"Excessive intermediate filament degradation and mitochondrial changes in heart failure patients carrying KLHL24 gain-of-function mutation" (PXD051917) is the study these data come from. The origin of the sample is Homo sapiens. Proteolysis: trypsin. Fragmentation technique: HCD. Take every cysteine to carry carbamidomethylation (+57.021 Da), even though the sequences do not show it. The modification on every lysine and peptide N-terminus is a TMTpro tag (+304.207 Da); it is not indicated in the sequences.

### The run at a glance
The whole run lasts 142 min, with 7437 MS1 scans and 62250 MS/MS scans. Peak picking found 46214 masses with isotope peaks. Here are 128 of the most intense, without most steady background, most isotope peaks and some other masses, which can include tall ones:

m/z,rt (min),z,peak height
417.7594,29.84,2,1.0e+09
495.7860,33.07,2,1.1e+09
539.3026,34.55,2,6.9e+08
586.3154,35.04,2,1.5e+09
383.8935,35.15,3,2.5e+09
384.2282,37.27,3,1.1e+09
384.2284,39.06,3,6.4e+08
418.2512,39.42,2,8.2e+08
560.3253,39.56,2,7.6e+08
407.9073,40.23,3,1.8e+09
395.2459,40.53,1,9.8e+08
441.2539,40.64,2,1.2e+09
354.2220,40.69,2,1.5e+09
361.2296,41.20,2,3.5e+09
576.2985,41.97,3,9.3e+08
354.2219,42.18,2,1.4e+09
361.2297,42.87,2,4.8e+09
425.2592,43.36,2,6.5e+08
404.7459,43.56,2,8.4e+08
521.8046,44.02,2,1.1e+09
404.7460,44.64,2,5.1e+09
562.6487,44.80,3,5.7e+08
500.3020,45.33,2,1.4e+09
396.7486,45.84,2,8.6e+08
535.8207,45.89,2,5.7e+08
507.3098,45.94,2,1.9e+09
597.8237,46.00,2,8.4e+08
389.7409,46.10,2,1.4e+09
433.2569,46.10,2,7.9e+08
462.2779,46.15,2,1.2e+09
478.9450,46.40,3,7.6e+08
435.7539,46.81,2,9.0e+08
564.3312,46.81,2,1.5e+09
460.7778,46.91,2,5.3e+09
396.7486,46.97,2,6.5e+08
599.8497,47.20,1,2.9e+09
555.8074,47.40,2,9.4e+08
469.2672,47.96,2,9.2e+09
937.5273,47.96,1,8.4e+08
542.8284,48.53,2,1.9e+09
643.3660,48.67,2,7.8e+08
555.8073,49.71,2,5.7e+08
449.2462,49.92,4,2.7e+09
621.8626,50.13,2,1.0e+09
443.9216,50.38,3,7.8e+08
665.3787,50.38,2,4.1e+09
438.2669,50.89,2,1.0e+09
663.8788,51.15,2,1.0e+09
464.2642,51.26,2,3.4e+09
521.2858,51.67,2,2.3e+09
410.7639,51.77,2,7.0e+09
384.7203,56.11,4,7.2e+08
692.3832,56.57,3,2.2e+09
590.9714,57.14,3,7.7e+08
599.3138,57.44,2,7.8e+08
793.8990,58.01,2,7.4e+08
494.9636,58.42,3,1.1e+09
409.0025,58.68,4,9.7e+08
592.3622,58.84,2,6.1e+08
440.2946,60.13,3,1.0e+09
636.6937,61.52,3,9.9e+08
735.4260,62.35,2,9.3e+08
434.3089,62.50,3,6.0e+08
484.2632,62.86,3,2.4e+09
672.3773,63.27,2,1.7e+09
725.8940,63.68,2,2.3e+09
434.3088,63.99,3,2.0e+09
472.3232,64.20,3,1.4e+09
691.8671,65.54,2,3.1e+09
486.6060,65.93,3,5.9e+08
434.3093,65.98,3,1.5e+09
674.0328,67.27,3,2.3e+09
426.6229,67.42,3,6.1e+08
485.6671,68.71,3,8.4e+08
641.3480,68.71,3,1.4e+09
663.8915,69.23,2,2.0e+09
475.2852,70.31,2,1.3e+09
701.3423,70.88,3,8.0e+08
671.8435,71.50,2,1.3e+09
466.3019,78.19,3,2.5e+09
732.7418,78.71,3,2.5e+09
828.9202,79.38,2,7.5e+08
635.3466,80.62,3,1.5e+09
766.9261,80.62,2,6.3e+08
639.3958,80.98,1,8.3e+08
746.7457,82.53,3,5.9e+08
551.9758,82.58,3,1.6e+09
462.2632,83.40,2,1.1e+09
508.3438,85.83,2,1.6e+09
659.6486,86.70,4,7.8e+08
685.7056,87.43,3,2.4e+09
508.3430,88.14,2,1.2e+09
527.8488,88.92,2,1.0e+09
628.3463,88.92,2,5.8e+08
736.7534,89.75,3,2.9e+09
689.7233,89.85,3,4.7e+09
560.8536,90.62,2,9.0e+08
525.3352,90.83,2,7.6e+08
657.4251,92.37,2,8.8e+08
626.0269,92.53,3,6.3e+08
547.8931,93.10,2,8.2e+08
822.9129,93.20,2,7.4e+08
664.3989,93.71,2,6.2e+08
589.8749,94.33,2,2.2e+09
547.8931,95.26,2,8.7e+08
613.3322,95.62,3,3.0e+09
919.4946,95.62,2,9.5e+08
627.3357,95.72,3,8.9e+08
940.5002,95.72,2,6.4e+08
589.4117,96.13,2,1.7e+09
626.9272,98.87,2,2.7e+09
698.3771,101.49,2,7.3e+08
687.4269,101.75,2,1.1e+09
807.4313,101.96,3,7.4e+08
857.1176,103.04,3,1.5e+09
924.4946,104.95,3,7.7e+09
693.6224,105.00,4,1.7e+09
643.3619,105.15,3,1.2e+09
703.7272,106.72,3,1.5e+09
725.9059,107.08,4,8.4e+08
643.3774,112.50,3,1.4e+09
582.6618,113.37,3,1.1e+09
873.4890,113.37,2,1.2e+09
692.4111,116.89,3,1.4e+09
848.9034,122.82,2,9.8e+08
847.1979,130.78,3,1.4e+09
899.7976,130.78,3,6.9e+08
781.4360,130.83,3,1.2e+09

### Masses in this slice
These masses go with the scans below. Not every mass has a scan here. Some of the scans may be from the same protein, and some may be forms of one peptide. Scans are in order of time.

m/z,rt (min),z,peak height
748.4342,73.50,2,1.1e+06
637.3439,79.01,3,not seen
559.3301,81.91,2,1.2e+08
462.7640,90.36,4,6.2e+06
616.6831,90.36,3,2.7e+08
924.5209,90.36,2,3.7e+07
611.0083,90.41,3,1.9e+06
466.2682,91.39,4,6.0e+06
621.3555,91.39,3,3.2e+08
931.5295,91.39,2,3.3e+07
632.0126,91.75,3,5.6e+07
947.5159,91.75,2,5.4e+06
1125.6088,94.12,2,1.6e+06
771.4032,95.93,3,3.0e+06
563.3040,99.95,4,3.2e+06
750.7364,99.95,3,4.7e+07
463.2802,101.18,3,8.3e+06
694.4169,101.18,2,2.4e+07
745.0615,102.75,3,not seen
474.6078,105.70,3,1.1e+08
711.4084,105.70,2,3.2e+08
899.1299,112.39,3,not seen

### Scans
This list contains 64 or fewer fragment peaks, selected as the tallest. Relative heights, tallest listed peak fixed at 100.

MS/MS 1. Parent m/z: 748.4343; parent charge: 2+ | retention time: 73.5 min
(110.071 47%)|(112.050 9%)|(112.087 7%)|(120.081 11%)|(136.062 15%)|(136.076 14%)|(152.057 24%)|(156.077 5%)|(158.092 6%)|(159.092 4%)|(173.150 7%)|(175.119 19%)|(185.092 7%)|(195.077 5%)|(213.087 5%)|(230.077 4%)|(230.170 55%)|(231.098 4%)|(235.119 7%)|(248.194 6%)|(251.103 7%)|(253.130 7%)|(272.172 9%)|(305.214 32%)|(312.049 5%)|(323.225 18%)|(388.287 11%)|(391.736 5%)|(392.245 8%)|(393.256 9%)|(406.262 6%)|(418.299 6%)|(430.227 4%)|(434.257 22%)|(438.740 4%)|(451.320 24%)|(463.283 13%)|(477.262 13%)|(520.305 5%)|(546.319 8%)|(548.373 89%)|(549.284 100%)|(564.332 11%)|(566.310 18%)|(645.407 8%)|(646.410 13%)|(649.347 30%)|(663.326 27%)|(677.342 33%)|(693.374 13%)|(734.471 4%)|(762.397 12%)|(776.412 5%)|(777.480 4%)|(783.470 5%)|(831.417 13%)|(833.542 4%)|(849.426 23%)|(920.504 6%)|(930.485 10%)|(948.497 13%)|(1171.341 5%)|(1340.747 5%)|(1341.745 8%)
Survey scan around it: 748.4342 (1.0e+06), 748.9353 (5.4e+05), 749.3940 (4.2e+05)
What it could be: {"GDADVSVPK": 0.99}
Source protein: Neuroblast differentiation-associated protein AHNAK (AHNAK, Q09666)
Ion assignments: tag ion = 305.214, y(1) = 451.320, b(2) = 477.262, a(3) = 520.305, y(2) = 548.373, b(4) = 663.326, y(4) = 734.471, b(5) = 762.397, b(6)-18 = 831.417, y(5) = 833.542, b(6) = 849.426, a(7) = 920.504, b(7)-18 = 930.485, b(7) = 948.497

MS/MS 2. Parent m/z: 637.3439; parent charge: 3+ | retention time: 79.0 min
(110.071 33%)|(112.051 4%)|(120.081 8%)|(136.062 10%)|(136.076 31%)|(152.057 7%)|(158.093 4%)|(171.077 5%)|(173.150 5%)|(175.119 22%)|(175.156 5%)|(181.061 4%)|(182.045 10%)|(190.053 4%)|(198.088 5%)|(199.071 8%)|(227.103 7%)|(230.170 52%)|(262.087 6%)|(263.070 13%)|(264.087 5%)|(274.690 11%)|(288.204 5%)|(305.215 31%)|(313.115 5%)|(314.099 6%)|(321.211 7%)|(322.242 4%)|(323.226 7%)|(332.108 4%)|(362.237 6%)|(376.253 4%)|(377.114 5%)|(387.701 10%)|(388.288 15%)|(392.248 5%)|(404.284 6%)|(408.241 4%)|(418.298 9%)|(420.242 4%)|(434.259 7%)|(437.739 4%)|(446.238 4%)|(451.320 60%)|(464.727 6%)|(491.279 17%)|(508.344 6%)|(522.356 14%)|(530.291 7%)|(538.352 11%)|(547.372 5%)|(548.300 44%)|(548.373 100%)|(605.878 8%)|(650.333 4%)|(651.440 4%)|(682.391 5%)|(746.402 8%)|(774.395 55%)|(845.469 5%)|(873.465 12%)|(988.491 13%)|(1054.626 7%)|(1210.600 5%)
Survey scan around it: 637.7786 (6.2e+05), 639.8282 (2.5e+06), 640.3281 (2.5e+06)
What it could be: {"GEGPEVDM(+15.99)NLPK": 0.99}
Source protein: Neuroblast differentiation-associated protein AHNAK (AHNAK, Q09666)
Ion assignments: int PE = 227.103, int M(+15.99)N = 262.087, int DM(+15.99) = 263.070, y(2)^2 = 274.690, tag ion = 305.215, b(1) = 362.237, int DM(+15.99)N = 377.114, y(1) = 451.320, b(2) = 491.279, b(3)-18 = 530.291, b(3) = 548.300, y(2) = 548.373, a(5) = 746.402, b(5) = 774.395, a(6) = 845.469, b(6) = 873.465, b(7) = 988.491

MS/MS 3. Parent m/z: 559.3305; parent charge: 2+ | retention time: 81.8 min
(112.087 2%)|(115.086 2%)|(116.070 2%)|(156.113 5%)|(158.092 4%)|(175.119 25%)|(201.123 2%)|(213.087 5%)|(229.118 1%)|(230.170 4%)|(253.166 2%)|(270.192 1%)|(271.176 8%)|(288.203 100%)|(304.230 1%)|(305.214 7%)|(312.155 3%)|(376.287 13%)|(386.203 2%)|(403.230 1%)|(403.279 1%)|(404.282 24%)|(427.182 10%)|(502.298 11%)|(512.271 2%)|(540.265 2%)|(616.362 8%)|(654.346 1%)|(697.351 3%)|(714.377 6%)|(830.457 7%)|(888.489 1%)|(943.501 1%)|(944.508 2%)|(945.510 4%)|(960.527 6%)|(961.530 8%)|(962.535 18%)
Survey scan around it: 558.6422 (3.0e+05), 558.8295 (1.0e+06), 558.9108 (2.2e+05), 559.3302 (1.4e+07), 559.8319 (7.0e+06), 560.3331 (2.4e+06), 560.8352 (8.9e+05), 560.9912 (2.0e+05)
What it could be: {"VPDVDIR": 0.99}
Source protein: Neuroblast differentiation-associated protein AHNAK (AHNAK, Q09666)
Ion assignments: imm R-17 = 112.087, y(1)-17 = 158.092, y(1) = 175.119, int DI-28 = 201.123, int PD = 213.087, int DI = 229.118, y(2)-18 = 270.192, y(2)-17 = 271.176, y(2) = 288.203, tag ion = 305.214, int PDV = 312.155, a(1) = 376.287, y(3)-17 = 386.203, y(3) = 403.230, b(1) = 404.282, int PDVD = 427.182, y(4) = 502.298, int PDVDI = 540.265, b(3) = 616.362, y(6)-17 = 697.351, y(6) = 714.377, b(5) = 830.457

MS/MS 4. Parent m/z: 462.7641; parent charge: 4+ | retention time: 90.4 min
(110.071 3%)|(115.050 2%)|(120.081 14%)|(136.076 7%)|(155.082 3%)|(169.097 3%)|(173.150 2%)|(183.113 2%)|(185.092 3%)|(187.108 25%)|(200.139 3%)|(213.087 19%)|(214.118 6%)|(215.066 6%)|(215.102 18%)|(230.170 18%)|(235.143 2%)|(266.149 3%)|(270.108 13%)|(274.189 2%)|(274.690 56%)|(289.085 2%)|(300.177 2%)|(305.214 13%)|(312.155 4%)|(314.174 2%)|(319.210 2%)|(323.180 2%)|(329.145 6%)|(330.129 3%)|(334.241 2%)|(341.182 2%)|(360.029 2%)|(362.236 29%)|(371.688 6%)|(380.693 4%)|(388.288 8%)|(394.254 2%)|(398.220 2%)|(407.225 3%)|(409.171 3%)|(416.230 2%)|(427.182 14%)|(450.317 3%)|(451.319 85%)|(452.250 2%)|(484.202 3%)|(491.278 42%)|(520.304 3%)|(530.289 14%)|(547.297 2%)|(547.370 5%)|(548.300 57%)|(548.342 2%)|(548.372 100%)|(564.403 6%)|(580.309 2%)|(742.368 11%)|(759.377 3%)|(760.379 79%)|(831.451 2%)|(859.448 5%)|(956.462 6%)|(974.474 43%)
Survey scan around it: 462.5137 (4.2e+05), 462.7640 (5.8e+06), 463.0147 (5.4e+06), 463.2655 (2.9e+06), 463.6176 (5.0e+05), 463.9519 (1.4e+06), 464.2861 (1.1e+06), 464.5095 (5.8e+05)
What it could be: {"GEGPDVDVNLPK": 0.99}
Source protein: Neuroblast differentiation-associated protein AHNAK (AHNAK, Q09666)
Ion assignments: int GP = 155.082, int PD-28 = 185.092, int DV-28 = 187.108, int PD = 213.087, int VN = 214.118, int DV = 215.102, int GPD = 270.108, y(2)^2 = 274.690, tag ion = 305.214, int PDV = 312.155, int DVN = 329.145, int DVD = 330.129, a(1) = 334.241, b(1) = 362.236, int PDVD = 427.182, y(1) = 451.319, b(2) = 491.278, a(3) = 520.304, b(3)-18 = 530.289, b(3) = 548.300, y(2) = 548.372, b(5)-18 = 742.368, b(5) = 760.379, a(6) = 831.451, b(6) = 859.448, b(7)-18 = 956.462, b(7) = 974.474

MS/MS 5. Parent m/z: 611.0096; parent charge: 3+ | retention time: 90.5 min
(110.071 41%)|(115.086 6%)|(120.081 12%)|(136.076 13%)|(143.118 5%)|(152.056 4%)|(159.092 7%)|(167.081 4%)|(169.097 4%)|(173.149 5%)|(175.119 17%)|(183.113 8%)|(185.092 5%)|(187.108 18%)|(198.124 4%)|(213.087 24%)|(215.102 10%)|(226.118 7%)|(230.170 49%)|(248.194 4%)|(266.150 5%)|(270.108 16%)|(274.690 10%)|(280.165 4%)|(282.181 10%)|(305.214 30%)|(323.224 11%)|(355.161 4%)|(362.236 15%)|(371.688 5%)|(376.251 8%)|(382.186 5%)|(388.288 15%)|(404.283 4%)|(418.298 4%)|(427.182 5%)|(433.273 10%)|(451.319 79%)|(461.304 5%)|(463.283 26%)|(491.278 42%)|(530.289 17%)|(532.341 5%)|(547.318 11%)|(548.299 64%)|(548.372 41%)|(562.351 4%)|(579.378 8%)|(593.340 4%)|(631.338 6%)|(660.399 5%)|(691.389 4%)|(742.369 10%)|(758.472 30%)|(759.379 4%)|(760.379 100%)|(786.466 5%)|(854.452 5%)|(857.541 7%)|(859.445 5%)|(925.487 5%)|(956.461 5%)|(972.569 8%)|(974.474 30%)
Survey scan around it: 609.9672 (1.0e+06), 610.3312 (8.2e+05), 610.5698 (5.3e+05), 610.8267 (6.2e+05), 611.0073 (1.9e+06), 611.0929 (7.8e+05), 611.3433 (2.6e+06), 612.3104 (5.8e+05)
Compared with scan 4, this peptide measures about 17.02 Da lighter. Recurring here: scan 4's b(2), b(3), b(5), b(6), b(7), y(1), y(2) and y(2)^2.
What it could be: {"GEGPDVDVN(-17.03)LPK": 0.75}
Source protein: Neuroblast differentiation-associated protein AHNAK (AHNAK, Q09666), if the peptide is right
Ion assignments: int PD-28 = 185.092, int DV-28 = 187.108, int PD = 213.087, int DV = 215.102, int GPD = 270.108, y(2)^2 = 274.690, tag ion = 305.214, b(1) = 362.236, int PDVD = 427.182, y(1) = 451.319, a(2) = 463.283, b(2) = 491.278, b(3)-18 = 530.289, b(3) = 548.299, y(2) = 548.372, b(5)-18 = 742.369, y(4) = 758.472, b(5) = 760.379, y(5) = 857.541, b(6) = 859.445, b(7)-18 = 956.461, y(6) = 972.569, b(7) = 974.474

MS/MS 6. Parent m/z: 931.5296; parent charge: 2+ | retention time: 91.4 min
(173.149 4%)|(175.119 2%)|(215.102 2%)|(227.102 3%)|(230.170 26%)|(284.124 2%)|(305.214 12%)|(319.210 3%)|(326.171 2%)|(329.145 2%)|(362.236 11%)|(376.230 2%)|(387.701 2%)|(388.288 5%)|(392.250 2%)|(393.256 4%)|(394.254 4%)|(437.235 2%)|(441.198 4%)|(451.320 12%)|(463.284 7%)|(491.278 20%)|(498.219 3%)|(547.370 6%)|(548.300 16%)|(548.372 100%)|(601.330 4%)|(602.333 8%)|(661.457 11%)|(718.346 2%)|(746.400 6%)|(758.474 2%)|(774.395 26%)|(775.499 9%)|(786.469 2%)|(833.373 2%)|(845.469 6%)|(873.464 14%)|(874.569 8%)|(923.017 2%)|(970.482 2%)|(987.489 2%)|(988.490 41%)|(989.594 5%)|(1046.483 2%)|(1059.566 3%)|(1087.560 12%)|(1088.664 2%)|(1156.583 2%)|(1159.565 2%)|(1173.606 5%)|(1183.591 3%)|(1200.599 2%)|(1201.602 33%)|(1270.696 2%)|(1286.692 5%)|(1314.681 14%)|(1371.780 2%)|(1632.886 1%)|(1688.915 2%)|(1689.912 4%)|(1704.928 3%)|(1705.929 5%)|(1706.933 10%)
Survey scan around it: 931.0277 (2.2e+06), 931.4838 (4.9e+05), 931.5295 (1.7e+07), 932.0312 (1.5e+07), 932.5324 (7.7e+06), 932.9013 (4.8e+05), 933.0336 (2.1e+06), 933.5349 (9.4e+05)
What it could be: {"GEGPEVDVNLPK": 0.99}
Source protein: Neuroblast differentiation-associated protein AHNAK (AHNAK, Q09666)
Ion assignments: int VD = 215.102, int PE = 227.102, int EGP = 284.124, tag ion = 305.214, int PEV = 326.171, int DVN = 329.145, b(1) = 362.236, int PEVD = 441.198, y(1) = 451.320, a(2) = 463.284, b(2) = 491.278, b(3) = 548.300, y(2) = 548.372, y(3) = 661.457, a(5) = 746.400, y(4)-17 = 758.474, b(5) = 774.395, y(4) = 775.499, a(6) = 845.469, b(6) = 873.464, y(5) = 874.569, precursor-17^2 = 923.017, b(7)-18 = 970.482, b(7) = 988.490, y(6) = 989.594, a(8) = 1059.566, b(8) = 1087.560, y(7) = 1088.664, a(9) = 1173.606, b(9)-18 = 1183.591, b(9) = 1201.602, a(10) = 1286.692, b(10) = 1314.681, y(10) = 1371.780

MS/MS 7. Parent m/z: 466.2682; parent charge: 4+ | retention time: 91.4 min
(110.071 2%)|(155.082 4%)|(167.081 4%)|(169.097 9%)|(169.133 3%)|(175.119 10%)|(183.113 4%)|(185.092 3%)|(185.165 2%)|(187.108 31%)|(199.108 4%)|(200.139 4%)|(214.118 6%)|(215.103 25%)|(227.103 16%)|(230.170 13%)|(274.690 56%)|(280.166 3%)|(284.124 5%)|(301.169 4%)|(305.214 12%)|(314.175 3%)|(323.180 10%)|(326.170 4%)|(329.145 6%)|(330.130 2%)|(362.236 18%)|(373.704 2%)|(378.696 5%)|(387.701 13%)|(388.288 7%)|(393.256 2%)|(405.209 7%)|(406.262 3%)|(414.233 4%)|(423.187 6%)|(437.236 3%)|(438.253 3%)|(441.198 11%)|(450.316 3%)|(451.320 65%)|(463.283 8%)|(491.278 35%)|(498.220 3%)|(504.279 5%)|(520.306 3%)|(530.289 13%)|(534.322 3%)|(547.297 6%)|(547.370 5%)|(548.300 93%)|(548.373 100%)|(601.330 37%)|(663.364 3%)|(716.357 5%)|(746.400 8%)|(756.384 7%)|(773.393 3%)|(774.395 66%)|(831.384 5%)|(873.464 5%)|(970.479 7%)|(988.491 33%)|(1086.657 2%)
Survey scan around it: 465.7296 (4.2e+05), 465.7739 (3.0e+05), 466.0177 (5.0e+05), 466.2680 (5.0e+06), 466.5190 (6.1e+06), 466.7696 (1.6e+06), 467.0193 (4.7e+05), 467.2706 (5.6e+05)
Same neutral mass as scan 6, at another charge and at about the same time. Shared peaks include that scan's b(1), b(2), b(3), b(5), b(6), b(7), y(1) and y(2).
What it could be: {"GEGPEVDVNLPK": 0.99}
Source protein: Neuroblast differentiation-associated protein AHNAK (AHNAK, Q09666)
Ion assignments: int GP = 155.082, int VD-28 = 187.108, int PE-28 = 199.108, int VN = 214.118, int VD = 215.103, int PE = 227.103, y(2)^2 = 274.690, int EGP = 284.124, tag ion = 305.214, int PEV = 326.170, int DVN = 329.145, b(1) = 362.236, int PEVD = 441.198, y(1) = 451.320, a(2) = 463.283, b(2) = 491.278, a(3) = 520.306, b(3)-18 = 530.289, b(3) = 548.300, y(2) = 548.373, a(5) = 746.400, b(5)-18 = 756.384, b(5) = 774.395, b(6) = 873.464, b(7)-18 = 970.479, b(7) = 988.491

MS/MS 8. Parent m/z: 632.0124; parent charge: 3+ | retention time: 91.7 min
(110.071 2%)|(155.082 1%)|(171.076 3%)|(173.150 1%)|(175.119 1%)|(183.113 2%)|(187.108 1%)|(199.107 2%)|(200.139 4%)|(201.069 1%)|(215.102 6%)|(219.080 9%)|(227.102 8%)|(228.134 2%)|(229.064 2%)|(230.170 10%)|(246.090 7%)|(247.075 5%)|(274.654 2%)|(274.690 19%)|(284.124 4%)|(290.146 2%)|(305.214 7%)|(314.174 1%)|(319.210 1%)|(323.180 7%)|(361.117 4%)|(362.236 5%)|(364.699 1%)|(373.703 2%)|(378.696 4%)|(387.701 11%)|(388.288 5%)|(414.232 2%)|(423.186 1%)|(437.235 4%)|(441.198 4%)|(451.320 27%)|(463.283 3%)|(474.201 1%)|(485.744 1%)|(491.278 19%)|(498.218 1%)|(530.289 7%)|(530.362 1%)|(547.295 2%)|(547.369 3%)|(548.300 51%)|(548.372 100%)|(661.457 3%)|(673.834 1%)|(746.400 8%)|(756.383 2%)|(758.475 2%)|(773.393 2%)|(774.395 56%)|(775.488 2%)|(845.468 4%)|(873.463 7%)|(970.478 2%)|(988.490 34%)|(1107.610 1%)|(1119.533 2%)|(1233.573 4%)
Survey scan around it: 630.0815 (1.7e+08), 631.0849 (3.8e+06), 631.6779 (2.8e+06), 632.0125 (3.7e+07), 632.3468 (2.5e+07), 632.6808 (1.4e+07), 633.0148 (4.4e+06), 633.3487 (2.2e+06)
Compared with scan 2, this peptide measures about 15.99 Da lighter. Shared peaks include scan 2's b(2), b(3), b(5), b(6), b(7), y(1), y(2) and y(2)^2.
What it could be: {"GEGPEVDMNLPK": 0.99}
Source protein: Neuroblast differentiation-associated protein AHNAK (AHNAK, Q09666)
Ion assignments: int GP = 155.082, int VD-28 = 187.108, int PE-28 = 199.107, int NL-28 = 200.139, int VD = 215.102, int DM-28 = 219.080, int PE = 227.102, int NL = 228.134, int MN = 246.090, int DM = 247.075, y(2)^2 = 274.690, int EGP = 284.124, tag ion = 305.214, int DMN = 361.117, b(1) = 362.236, int PEVD = 441.198, y(1) = 451.320, a(2) = 463.283, int DMNL = 474.201, b(2) = 491.278, b(3)-18 = 530.289, y(2)-18 = 530.362, b(3) = 548.300, y(2) = 548.372, y(3) = 661.457, a(5) = 746.400, b(5)-18 = 756.383, y(4)-17 = 758.475, b(5) = 774.395, a(6) = 845.468, b(6) = 873.463, b(7)-18 = 970.478, b(7) = 988.490, b(8) = 1119.533, b(9) = 1233.573

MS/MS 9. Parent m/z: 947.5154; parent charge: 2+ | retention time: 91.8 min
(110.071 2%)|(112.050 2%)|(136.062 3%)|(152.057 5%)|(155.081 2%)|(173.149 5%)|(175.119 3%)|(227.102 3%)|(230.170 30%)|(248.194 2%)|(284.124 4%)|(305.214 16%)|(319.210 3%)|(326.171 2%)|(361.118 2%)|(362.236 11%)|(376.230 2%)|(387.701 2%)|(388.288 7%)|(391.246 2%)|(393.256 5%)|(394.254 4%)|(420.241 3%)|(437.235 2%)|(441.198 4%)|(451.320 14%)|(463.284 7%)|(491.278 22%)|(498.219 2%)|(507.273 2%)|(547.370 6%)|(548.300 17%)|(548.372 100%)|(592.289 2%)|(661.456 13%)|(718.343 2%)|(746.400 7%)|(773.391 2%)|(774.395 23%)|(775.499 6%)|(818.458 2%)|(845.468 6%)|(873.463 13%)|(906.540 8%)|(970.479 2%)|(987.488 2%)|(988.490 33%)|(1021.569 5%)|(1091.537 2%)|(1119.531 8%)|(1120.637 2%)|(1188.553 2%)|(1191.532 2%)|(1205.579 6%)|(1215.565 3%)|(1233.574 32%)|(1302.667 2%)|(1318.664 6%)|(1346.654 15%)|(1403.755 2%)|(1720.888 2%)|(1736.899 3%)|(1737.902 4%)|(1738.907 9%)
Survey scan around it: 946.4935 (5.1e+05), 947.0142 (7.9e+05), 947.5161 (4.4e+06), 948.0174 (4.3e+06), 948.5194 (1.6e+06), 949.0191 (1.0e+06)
The same neutral mass as scan 8, at another charge and at about the same time. Recurring here: that scan's b(5), b(6), b(7), b(8), b(9), y(1), y(2) and y(3).
What it could be: {"GEGPEVDMNLPK": 0.99}
Source protein: Neuroblast differentiation-associated protein AHNAK (AHNAK, Q09666)
Ion assignments: int GP = 155.081, int PE = 227.102, int EGP = 284.124, tag ion = 305.214, int PEV = 326.171, int DMN = 361.118, b(1) = 362.236, int PEVD = 441.198, y(1) = 451.320, a(2) = 463.284, b(2) = 491.278, b(3) = 548.300, y(2) = 548.372, y(3) = 661.456, a(5) = 746.400, b(5) = 774.395, y(4) = 775.499, a(6) = 845.468, b(6) = 873.463, y(5) = 906.540, b(7)-18 = 970.479, b(7) = 988.490, y(6) = 1021.569, a(8) = 1091.537, b(8) = 1119.531, y(7) = 1120.637, a(9) = 1205.579, b(9)-18 = 1215.565, b(9) = 1233.574, a(10) = 1318.664, b(10) = 1346.654, y(10) = 1403.755

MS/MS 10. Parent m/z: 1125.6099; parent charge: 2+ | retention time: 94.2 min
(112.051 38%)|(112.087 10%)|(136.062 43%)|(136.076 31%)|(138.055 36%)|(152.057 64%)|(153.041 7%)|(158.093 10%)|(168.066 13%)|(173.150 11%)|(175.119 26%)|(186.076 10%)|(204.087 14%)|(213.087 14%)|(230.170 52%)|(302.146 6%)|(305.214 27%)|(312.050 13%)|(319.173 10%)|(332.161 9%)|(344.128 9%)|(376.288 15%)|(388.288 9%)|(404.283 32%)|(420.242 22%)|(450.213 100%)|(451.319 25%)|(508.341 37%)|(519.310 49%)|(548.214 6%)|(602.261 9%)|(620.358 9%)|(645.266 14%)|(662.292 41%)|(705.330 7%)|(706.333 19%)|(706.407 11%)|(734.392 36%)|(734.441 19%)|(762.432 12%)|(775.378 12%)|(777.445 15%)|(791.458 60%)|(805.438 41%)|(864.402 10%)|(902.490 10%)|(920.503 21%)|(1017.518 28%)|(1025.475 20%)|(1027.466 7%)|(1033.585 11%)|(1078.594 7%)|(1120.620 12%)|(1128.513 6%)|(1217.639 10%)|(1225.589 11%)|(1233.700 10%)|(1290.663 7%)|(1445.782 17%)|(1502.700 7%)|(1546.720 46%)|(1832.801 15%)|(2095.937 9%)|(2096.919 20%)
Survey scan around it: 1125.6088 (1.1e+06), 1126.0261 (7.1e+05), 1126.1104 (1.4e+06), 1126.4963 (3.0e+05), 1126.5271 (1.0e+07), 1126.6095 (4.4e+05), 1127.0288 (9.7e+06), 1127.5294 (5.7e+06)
What it could be: {"VDTNAPDLSLEGPEGK": 0.99}
Source protein: Neuroblast differentiation-associated protein AHNAK (AHNAK, Q09666)
Ion assignments: tag ion = 305.214, a(1) = 376.288, b(1) = 404.283, y(1) = 451.319, y(2) = 508.341, b(2) = 519.310, b(3) = 620.358, y(4) = 734.441, a(5) = 777.445, y(5) = 791.458, b(5) = 805.438, b(6) = 902.490, y(6) = 920.503, b(7) = 1017.518, y(7) = 1033.585, y(8) = 1120.620, b(9) = 1217.639, y(9) = 1233.700, y(11) = 1445.782
Likely interfering peptide: DNGDGTYTVSYLPDMSGR [z=2] - y(1) = 175.119, y(3) = 319.173, y(4) = 450.213, y(6) = 662.292, b(4) = 706.333, y(7) = 775.378, b(6) = 864.402, y(9) = 1025.475, b(7) = 1027.466, b(8) = 1128.513, y(11) = 1225.589, y(14) = 1546.720, y(17) = 1832.801

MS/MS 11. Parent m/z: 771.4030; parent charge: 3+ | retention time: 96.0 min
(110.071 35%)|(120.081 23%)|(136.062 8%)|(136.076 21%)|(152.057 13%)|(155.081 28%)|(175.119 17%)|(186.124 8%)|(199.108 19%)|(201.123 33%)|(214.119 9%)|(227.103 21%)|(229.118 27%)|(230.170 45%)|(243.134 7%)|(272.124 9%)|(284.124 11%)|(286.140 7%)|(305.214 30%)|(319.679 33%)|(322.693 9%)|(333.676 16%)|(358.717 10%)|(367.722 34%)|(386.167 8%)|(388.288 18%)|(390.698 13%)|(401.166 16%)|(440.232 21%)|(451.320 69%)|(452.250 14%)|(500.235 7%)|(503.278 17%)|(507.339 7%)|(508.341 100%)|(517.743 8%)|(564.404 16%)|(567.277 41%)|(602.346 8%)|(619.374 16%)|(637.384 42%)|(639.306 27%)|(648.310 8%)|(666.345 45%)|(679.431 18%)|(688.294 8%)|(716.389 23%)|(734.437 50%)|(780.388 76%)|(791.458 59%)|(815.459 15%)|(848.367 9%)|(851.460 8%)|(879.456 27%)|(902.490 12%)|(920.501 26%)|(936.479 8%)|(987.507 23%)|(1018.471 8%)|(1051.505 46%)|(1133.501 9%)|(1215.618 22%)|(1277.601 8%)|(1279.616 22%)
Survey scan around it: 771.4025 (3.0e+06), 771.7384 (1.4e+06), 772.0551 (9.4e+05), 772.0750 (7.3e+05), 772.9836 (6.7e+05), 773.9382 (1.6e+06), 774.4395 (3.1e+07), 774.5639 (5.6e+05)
What it could be: {"M(+15.99)DVNVGDIDIEGPEGK": 0.99}
Source protein: Neuroblast differentiation-associated protein AHNAK (AHNAK, Q09666)
Ion assignments: int GP = 155.081, int VN-28 = 186.124, int PE-28 = 199.108, int DI-28 = 201.123, int VN = 214.119, int PE = 227.103, int DI = 229.118, int IE = 243.134, int VGD = 272.124, int EGP = 284.124, int GDI = 286.140, tag ion = 305.214, y(4)-18^2 = 358.717, y(4)^2 = 367.722, int NVGD = 386.167, int GDID = 401.166, y(1) = 451.320, b(1) = 452.250, b(2)-64 = 503.278, y(2) = 508.341, b(2) = 567.277, b(3)-64 = 602.346, y(3)-18 = 619.374, y(3) = 637.384, b(3) = 666.345, b(4)-64 = 716.389, y(4) = 734.437, b(4) = 780.388, y(5) = 791.458, b(5)-64 = 815.459, a(5) = 851.460, b(5) = 879.456, y(6)-18 = 902.490, y(6) = 920.501, b(6) = 936.479, b(7)-64 = 987.507, b(7) = 1051.505, b(9)-64 = 1215.618, b(9) = 1279.616

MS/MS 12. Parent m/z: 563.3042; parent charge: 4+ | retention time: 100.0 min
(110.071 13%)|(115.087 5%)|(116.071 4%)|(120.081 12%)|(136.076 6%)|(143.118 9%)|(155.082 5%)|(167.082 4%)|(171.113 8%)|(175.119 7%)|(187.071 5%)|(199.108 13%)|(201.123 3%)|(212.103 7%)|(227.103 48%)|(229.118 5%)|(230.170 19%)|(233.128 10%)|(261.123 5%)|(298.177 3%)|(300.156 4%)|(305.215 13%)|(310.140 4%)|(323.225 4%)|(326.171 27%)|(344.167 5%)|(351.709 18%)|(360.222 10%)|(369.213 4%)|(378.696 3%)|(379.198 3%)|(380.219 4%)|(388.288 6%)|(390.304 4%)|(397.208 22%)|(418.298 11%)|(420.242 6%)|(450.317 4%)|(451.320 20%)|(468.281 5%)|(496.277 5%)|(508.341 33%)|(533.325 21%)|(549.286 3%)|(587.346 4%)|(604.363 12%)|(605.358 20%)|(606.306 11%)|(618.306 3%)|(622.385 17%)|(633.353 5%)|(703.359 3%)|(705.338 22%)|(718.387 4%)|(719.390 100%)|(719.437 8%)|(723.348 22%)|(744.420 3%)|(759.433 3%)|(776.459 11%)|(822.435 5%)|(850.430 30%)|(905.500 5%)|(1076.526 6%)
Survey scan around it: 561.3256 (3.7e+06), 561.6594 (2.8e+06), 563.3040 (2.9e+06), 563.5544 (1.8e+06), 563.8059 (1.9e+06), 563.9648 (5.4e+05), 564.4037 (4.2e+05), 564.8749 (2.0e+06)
What it could be: {"LDADMPEVAVEGPNGK": 0.99}
Source protein: Neuroblast differentiation-associated protein AHNAK (AHNAK, Q09666)
Ion assignments: int VA-28 = 143.118, int GP = 155.082, int VA = 171.113, int DA = 187.071, int PE-28 = 199.108, int EV-28 = 201.123, int PN = 212.103, int PE = 227.103, int EV = 229.118, int EVA = 300.156, tag ion = 305.215, int PEV = 326.171, y(4)-17^2 = 351.709, y(4)^2 = 360.222, y(5)-17^2 = 380.219, a(1) = 390.304, int PEVA = 397.208, b(1) = 418.298, y(1) = 451.320, int PEVAV = 496.277, y(2) = 508.341, b(2) = 533.325, b(3) = 604.363, y(3)-17 = 605.358, y(3) = 622.385, b(4) = 719.390, y(4) = 719.437, y(5)-17 = 759.433, y(5) = 776.459, a(5) = 822.435, b(5) = 850.430, y(6) = 905.500, b(7) = 1076.526

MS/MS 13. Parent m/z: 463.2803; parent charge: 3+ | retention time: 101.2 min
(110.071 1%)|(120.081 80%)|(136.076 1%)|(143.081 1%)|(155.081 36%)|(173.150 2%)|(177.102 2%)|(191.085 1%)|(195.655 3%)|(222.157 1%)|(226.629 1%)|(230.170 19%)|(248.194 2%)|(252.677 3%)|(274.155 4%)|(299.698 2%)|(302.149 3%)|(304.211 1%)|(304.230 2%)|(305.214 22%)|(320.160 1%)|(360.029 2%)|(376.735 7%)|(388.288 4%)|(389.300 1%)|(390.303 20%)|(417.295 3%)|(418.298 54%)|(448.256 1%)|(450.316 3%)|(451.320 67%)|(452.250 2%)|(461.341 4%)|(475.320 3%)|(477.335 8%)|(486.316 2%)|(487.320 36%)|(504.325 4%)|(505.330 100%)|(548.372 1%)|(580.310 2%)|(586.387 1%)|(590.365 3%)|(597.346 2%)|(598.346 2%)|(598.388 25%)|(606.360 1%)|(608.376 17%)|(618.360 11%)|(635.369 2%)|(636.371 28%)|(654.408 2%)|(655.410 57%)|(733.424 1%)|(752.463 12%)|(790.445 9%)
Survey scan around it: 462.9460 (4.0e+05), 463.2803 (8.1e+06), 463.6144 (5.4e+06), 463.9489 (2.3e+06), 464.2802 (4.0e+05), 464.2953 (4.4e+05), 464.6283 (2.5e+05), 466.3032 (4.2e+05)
What it could be: {"ISMPGFK": 0.99}
Source protein: Neuroblast differentiation-associated protein AHNAK (AHNAK, Q09666)
Ion assignments: imm F = 120.081, int PG = 155.081, y(2)^2 = 299.698, int PGF = 302.149, tag ion = 305.214, y(4)^2 = 376.735, a(1) = 390.303, b(1) = 418.298, y(1) = 451.320, a(2) = 477.335, b(2)-18 = 487.320, b(2) = 505.330, y(2) = 598.388, a(3) = 608.376, b(3)-18 = 618.360, b(3) = 636.371, y(3) = 655.410, b(4) = 733.424, y(4) = 752.463, b(5) = 790.445

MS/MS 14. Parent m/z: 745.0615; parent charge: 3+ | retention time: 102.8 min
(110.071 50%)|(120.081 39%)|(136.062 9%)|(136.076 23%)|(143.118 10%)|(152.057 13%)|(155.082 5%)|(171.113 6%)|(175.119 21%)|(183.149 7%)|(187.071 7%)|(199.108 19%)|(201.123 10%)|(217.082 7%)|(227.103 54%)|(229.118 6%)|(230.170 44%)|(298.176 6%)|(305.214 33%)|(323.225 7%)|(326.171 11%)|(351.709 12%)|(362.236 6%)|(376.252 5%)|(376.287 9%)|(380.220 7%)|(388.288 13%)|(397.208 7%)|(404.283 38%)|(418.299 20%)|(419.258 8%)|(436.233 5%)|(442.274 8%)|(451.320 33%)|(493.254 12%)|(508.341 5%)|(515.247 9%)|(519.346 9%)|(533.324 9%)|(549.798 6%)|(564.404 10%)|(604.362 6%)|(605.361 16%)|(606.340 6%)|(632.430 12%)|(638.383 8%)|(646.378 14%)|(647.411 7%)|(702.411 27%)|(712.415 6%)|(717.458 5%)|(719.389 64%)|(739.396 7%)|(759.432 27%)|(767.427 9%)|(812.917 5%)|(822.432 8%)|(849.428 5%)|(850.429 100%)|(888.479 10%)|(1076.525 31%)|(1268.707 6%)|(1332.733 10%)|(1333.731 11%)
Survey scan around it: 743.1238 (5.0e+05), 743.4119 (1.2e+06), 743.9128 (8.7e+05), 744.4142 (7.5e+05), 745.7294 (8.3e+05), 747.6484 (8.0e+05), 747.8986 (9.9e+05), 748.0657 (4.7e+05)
Compared with scan 12, the neutral mass is about 17.03 Da lighter. Recurring here: scan 12's b(1), b(2), b(3), b(4), b(5), b(7), y(1) and y(2). Shifted by that mass, divided by the ion's charge: scan 12's y(3) to 605.361, y(4) to 702.411, y(4)^2 to 351.709, y(5) to 759.432, y(6) to 888.479.
What it could be: {"LDADMPEVAVEGPN(-17.03)GK": 0.75}
Source protein: Neuroblast differentiation-associated protein AHNAK (AHNAK, Q09666), if the peptide is right
Ion assignments: tag ion = 305.214, int PEV = 326.171, y(4)^2 = 351.709, y(5)^2 = 380.220, int PEVA = 397.208, b(1) = 418.299, y(1) = 451.320, y(2) = 508.341, b(2) = 533.324, b(3) = 604.362, y(3) = 605.361, y(4) = 702.411, b(4) = 719.389, y(5) = 759.432, a(5) = 822.432, b(5) = 850.429, y(6) = 888.479, b(7) = 1076.525

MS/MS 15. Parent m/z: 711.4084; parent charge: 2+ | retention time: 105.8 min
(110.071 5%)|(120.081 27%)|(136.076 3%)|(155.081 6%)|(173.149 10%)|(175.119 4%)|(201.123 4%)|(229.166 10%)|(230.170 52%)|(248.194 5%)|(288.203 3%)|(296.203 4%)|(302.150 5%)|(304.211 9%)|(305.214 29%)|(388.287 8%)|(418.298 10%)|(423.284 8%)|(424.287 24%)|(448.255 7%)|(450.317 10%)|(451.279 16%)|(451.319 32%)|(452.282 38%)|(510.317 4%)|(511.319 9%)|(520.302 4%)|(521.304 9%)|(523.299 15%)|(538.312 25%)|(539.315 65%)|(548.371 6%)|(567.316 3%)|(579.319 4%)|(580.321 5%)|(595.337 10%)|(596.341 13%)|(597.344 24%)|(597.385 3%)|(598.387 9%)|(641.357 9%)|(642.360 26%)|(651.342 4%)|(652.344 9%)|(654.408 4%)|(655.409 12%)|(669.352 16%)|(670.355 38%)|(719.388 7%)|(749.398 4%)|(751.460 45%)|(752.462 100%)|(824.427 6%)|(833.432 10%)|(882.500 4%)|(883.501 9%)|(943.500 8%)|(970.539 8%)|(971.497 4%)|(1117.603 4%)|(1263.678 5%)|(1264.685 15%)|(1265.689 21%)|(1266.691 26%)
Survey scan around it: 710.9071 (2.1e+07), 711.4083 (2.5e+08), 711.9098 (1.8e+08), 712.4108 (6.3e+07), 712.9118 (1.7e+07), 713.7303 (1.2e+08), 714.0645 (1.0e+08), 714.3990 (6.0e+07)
What it could be: {"FSMPGFK": 0.99}
Source protein: Neuroblast differentiation-associated protein AHNAK (AHNAK, Q09666)
Ion assignments: imm F = 120.081, int PG = 155.081, int PGF = 302.150, tag ion = 305.214, a(1) = 424.287, y(1) = 451.319, b(1) = 452.282, a(2) = 511.319, b(2)-18 = 521.304, b(2) = 539.315, y(2) = 598.387, a(3) = 642.360, b(3)-18 = 652.344, y(3) = 655.409, b(3) = 670.355, b(4)-18 = 749.398, y(4) = 752.462, b(5) = 824.427, y(5) = 883.501, a(6) = 943.500, y(6) = 970.539, b(6) = 971.497

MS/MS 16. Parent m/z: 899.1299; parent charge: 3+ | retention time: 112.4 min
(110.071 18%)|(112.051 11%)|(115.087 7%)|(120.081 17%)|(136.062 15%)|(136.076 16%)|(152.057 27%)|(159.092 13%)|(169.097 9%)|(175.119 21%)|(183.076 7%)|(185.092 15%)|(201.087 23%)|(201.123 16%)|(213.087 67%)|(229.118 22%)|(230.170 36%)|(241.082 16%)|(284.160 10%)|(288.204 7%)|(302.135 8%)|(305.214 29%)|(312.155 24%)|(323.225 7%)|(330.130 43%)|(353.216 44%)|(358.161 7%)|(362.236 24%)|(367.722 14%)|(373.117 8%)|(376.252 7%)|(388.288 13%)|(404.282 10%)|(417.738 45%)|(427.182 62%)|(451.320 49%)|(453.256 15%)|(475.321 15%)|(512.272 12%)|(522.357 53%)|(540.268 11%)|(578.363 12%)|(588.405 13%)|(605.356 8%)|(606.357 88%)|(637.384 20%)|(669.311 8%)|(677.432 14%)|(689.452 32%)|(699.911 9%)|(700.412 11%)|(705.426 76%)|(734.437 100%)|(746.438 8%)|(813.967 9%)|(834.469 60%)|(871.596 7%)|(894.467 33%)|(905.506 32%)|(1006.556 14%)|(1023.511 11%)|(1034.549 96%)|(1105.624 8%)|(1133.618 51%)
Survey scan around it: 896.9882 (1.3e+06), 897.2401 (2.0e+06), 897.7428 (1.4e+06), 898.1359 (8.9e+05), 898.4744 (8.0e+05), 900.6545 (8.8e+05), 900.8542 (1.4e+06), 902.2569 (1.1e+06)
What it could be: {"GPFVEAEVPDVDLECPDAK": 0.99}
Source protein: Neuroblast differentiation-associated protein AHNAK (AHNAK, Q09666)
Ion assignments: imm F = 120.081, int EA-18 = 183.076, int PD-28 = 185.092, int EA = 201.087, int VE-28 = 201.123, int PD = 213.087, int VE = 229.118, tag ion = 305.214, int VPD = 312.155, int EAE = 330.130, int DLE = 358.161, b(1) = 362.236, y(4)^2 = 367.722, int CPD = 373.117, int PDVD = 427.182, y(1) = 451.320, y(2) = 522.357, int PDVDL = 540.268, a(3) = 578.363, b(3) = 606.357, y(3) = 637.384, int PDVDLE = 669.311, a(4) = 677.432, b(4) = 705.426, y(4) = 734.437, b(5) = 834.469, y(5) = 894.467, b(6) = 905.506, a(7) = 1006.556, y(6) = 1023.511, b(7) = 1034.549, a(8) = 1105.624, b(8) = 1133.618

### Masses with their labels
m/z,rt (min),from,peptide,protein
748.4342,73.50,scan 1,GDADVSVPK,AHNAK
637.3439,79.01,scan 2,GEGPEVDM(+15.99)NLPK,AHNAK
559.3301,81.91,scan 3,VPDVDIR,AHNAK
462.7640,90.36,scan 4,GEGPDVDVNLPK,AHNAK
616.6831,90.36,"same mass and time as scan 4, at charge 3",GEGPDVDVNLPK,AHNAK
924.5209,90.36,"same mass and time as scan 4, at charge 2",GEGPDVDVNLPK,AHNAK
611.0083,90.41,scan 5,GEGPDVDVN(-17.03)LPK (uncertain),"AHNAK, if the peptide is right"
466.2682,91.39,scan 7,GEGPEVDVNLPK,AHNAK
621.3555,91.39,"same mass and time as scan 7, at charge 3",GEGPEVDVNLPK,AHNAK
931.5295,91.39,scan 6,GEGPEVDVNLPK,AHNAK
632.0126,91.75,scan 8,GEGPEVDMNLPK,AHNAK
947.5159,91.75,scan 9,GEGPEVDMNLPK,AHNAK
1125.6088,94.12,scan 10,VDTNAPDLSLEGPEGK,AHNAK
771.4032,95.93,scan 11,M(+15.99)DVNVGDIDIEGPEGK,AHNAK
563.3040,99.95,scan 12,LDADMPEVAVEGPNGK,AHNAK
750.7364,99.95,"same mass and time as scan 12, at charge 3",LDADMPEVAVEGPNGK,AHNAK
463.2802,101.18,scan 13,ISMPGFK,AHNAK
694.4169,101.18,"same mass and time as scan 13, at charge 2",ISMPGFK,AHNAK
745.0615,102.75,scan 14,LDADMPEVAVEGPN(-17.03)GK (uncertain),"AHNAK, if the peptide is right"
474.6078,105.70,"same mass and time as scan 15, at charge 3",FSMPGFK,AHNAK
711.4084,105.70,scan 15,FSMPGFK,AHNAK
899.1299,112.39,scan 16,GPFVEAEVPDVDLECPDAK,AHNAK

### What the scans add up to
- Scans 1, 2, 3, 4, 6, 7, 8, 9, 10, 11, 12, 13, 15 and 16: 11 peptides of Neuroblast differentiation-associated protein AHNAK (AHNAK, Q09666). These scans cover residues 885-891, 1034-1049, 1098-1104, 1141-1152, 1525-1536, 1620-1635, 1819-1837, 1871-1879, 2353-2368 and 2774-2792 of its 5890 residues. Scans 5 and 14 may belong here too.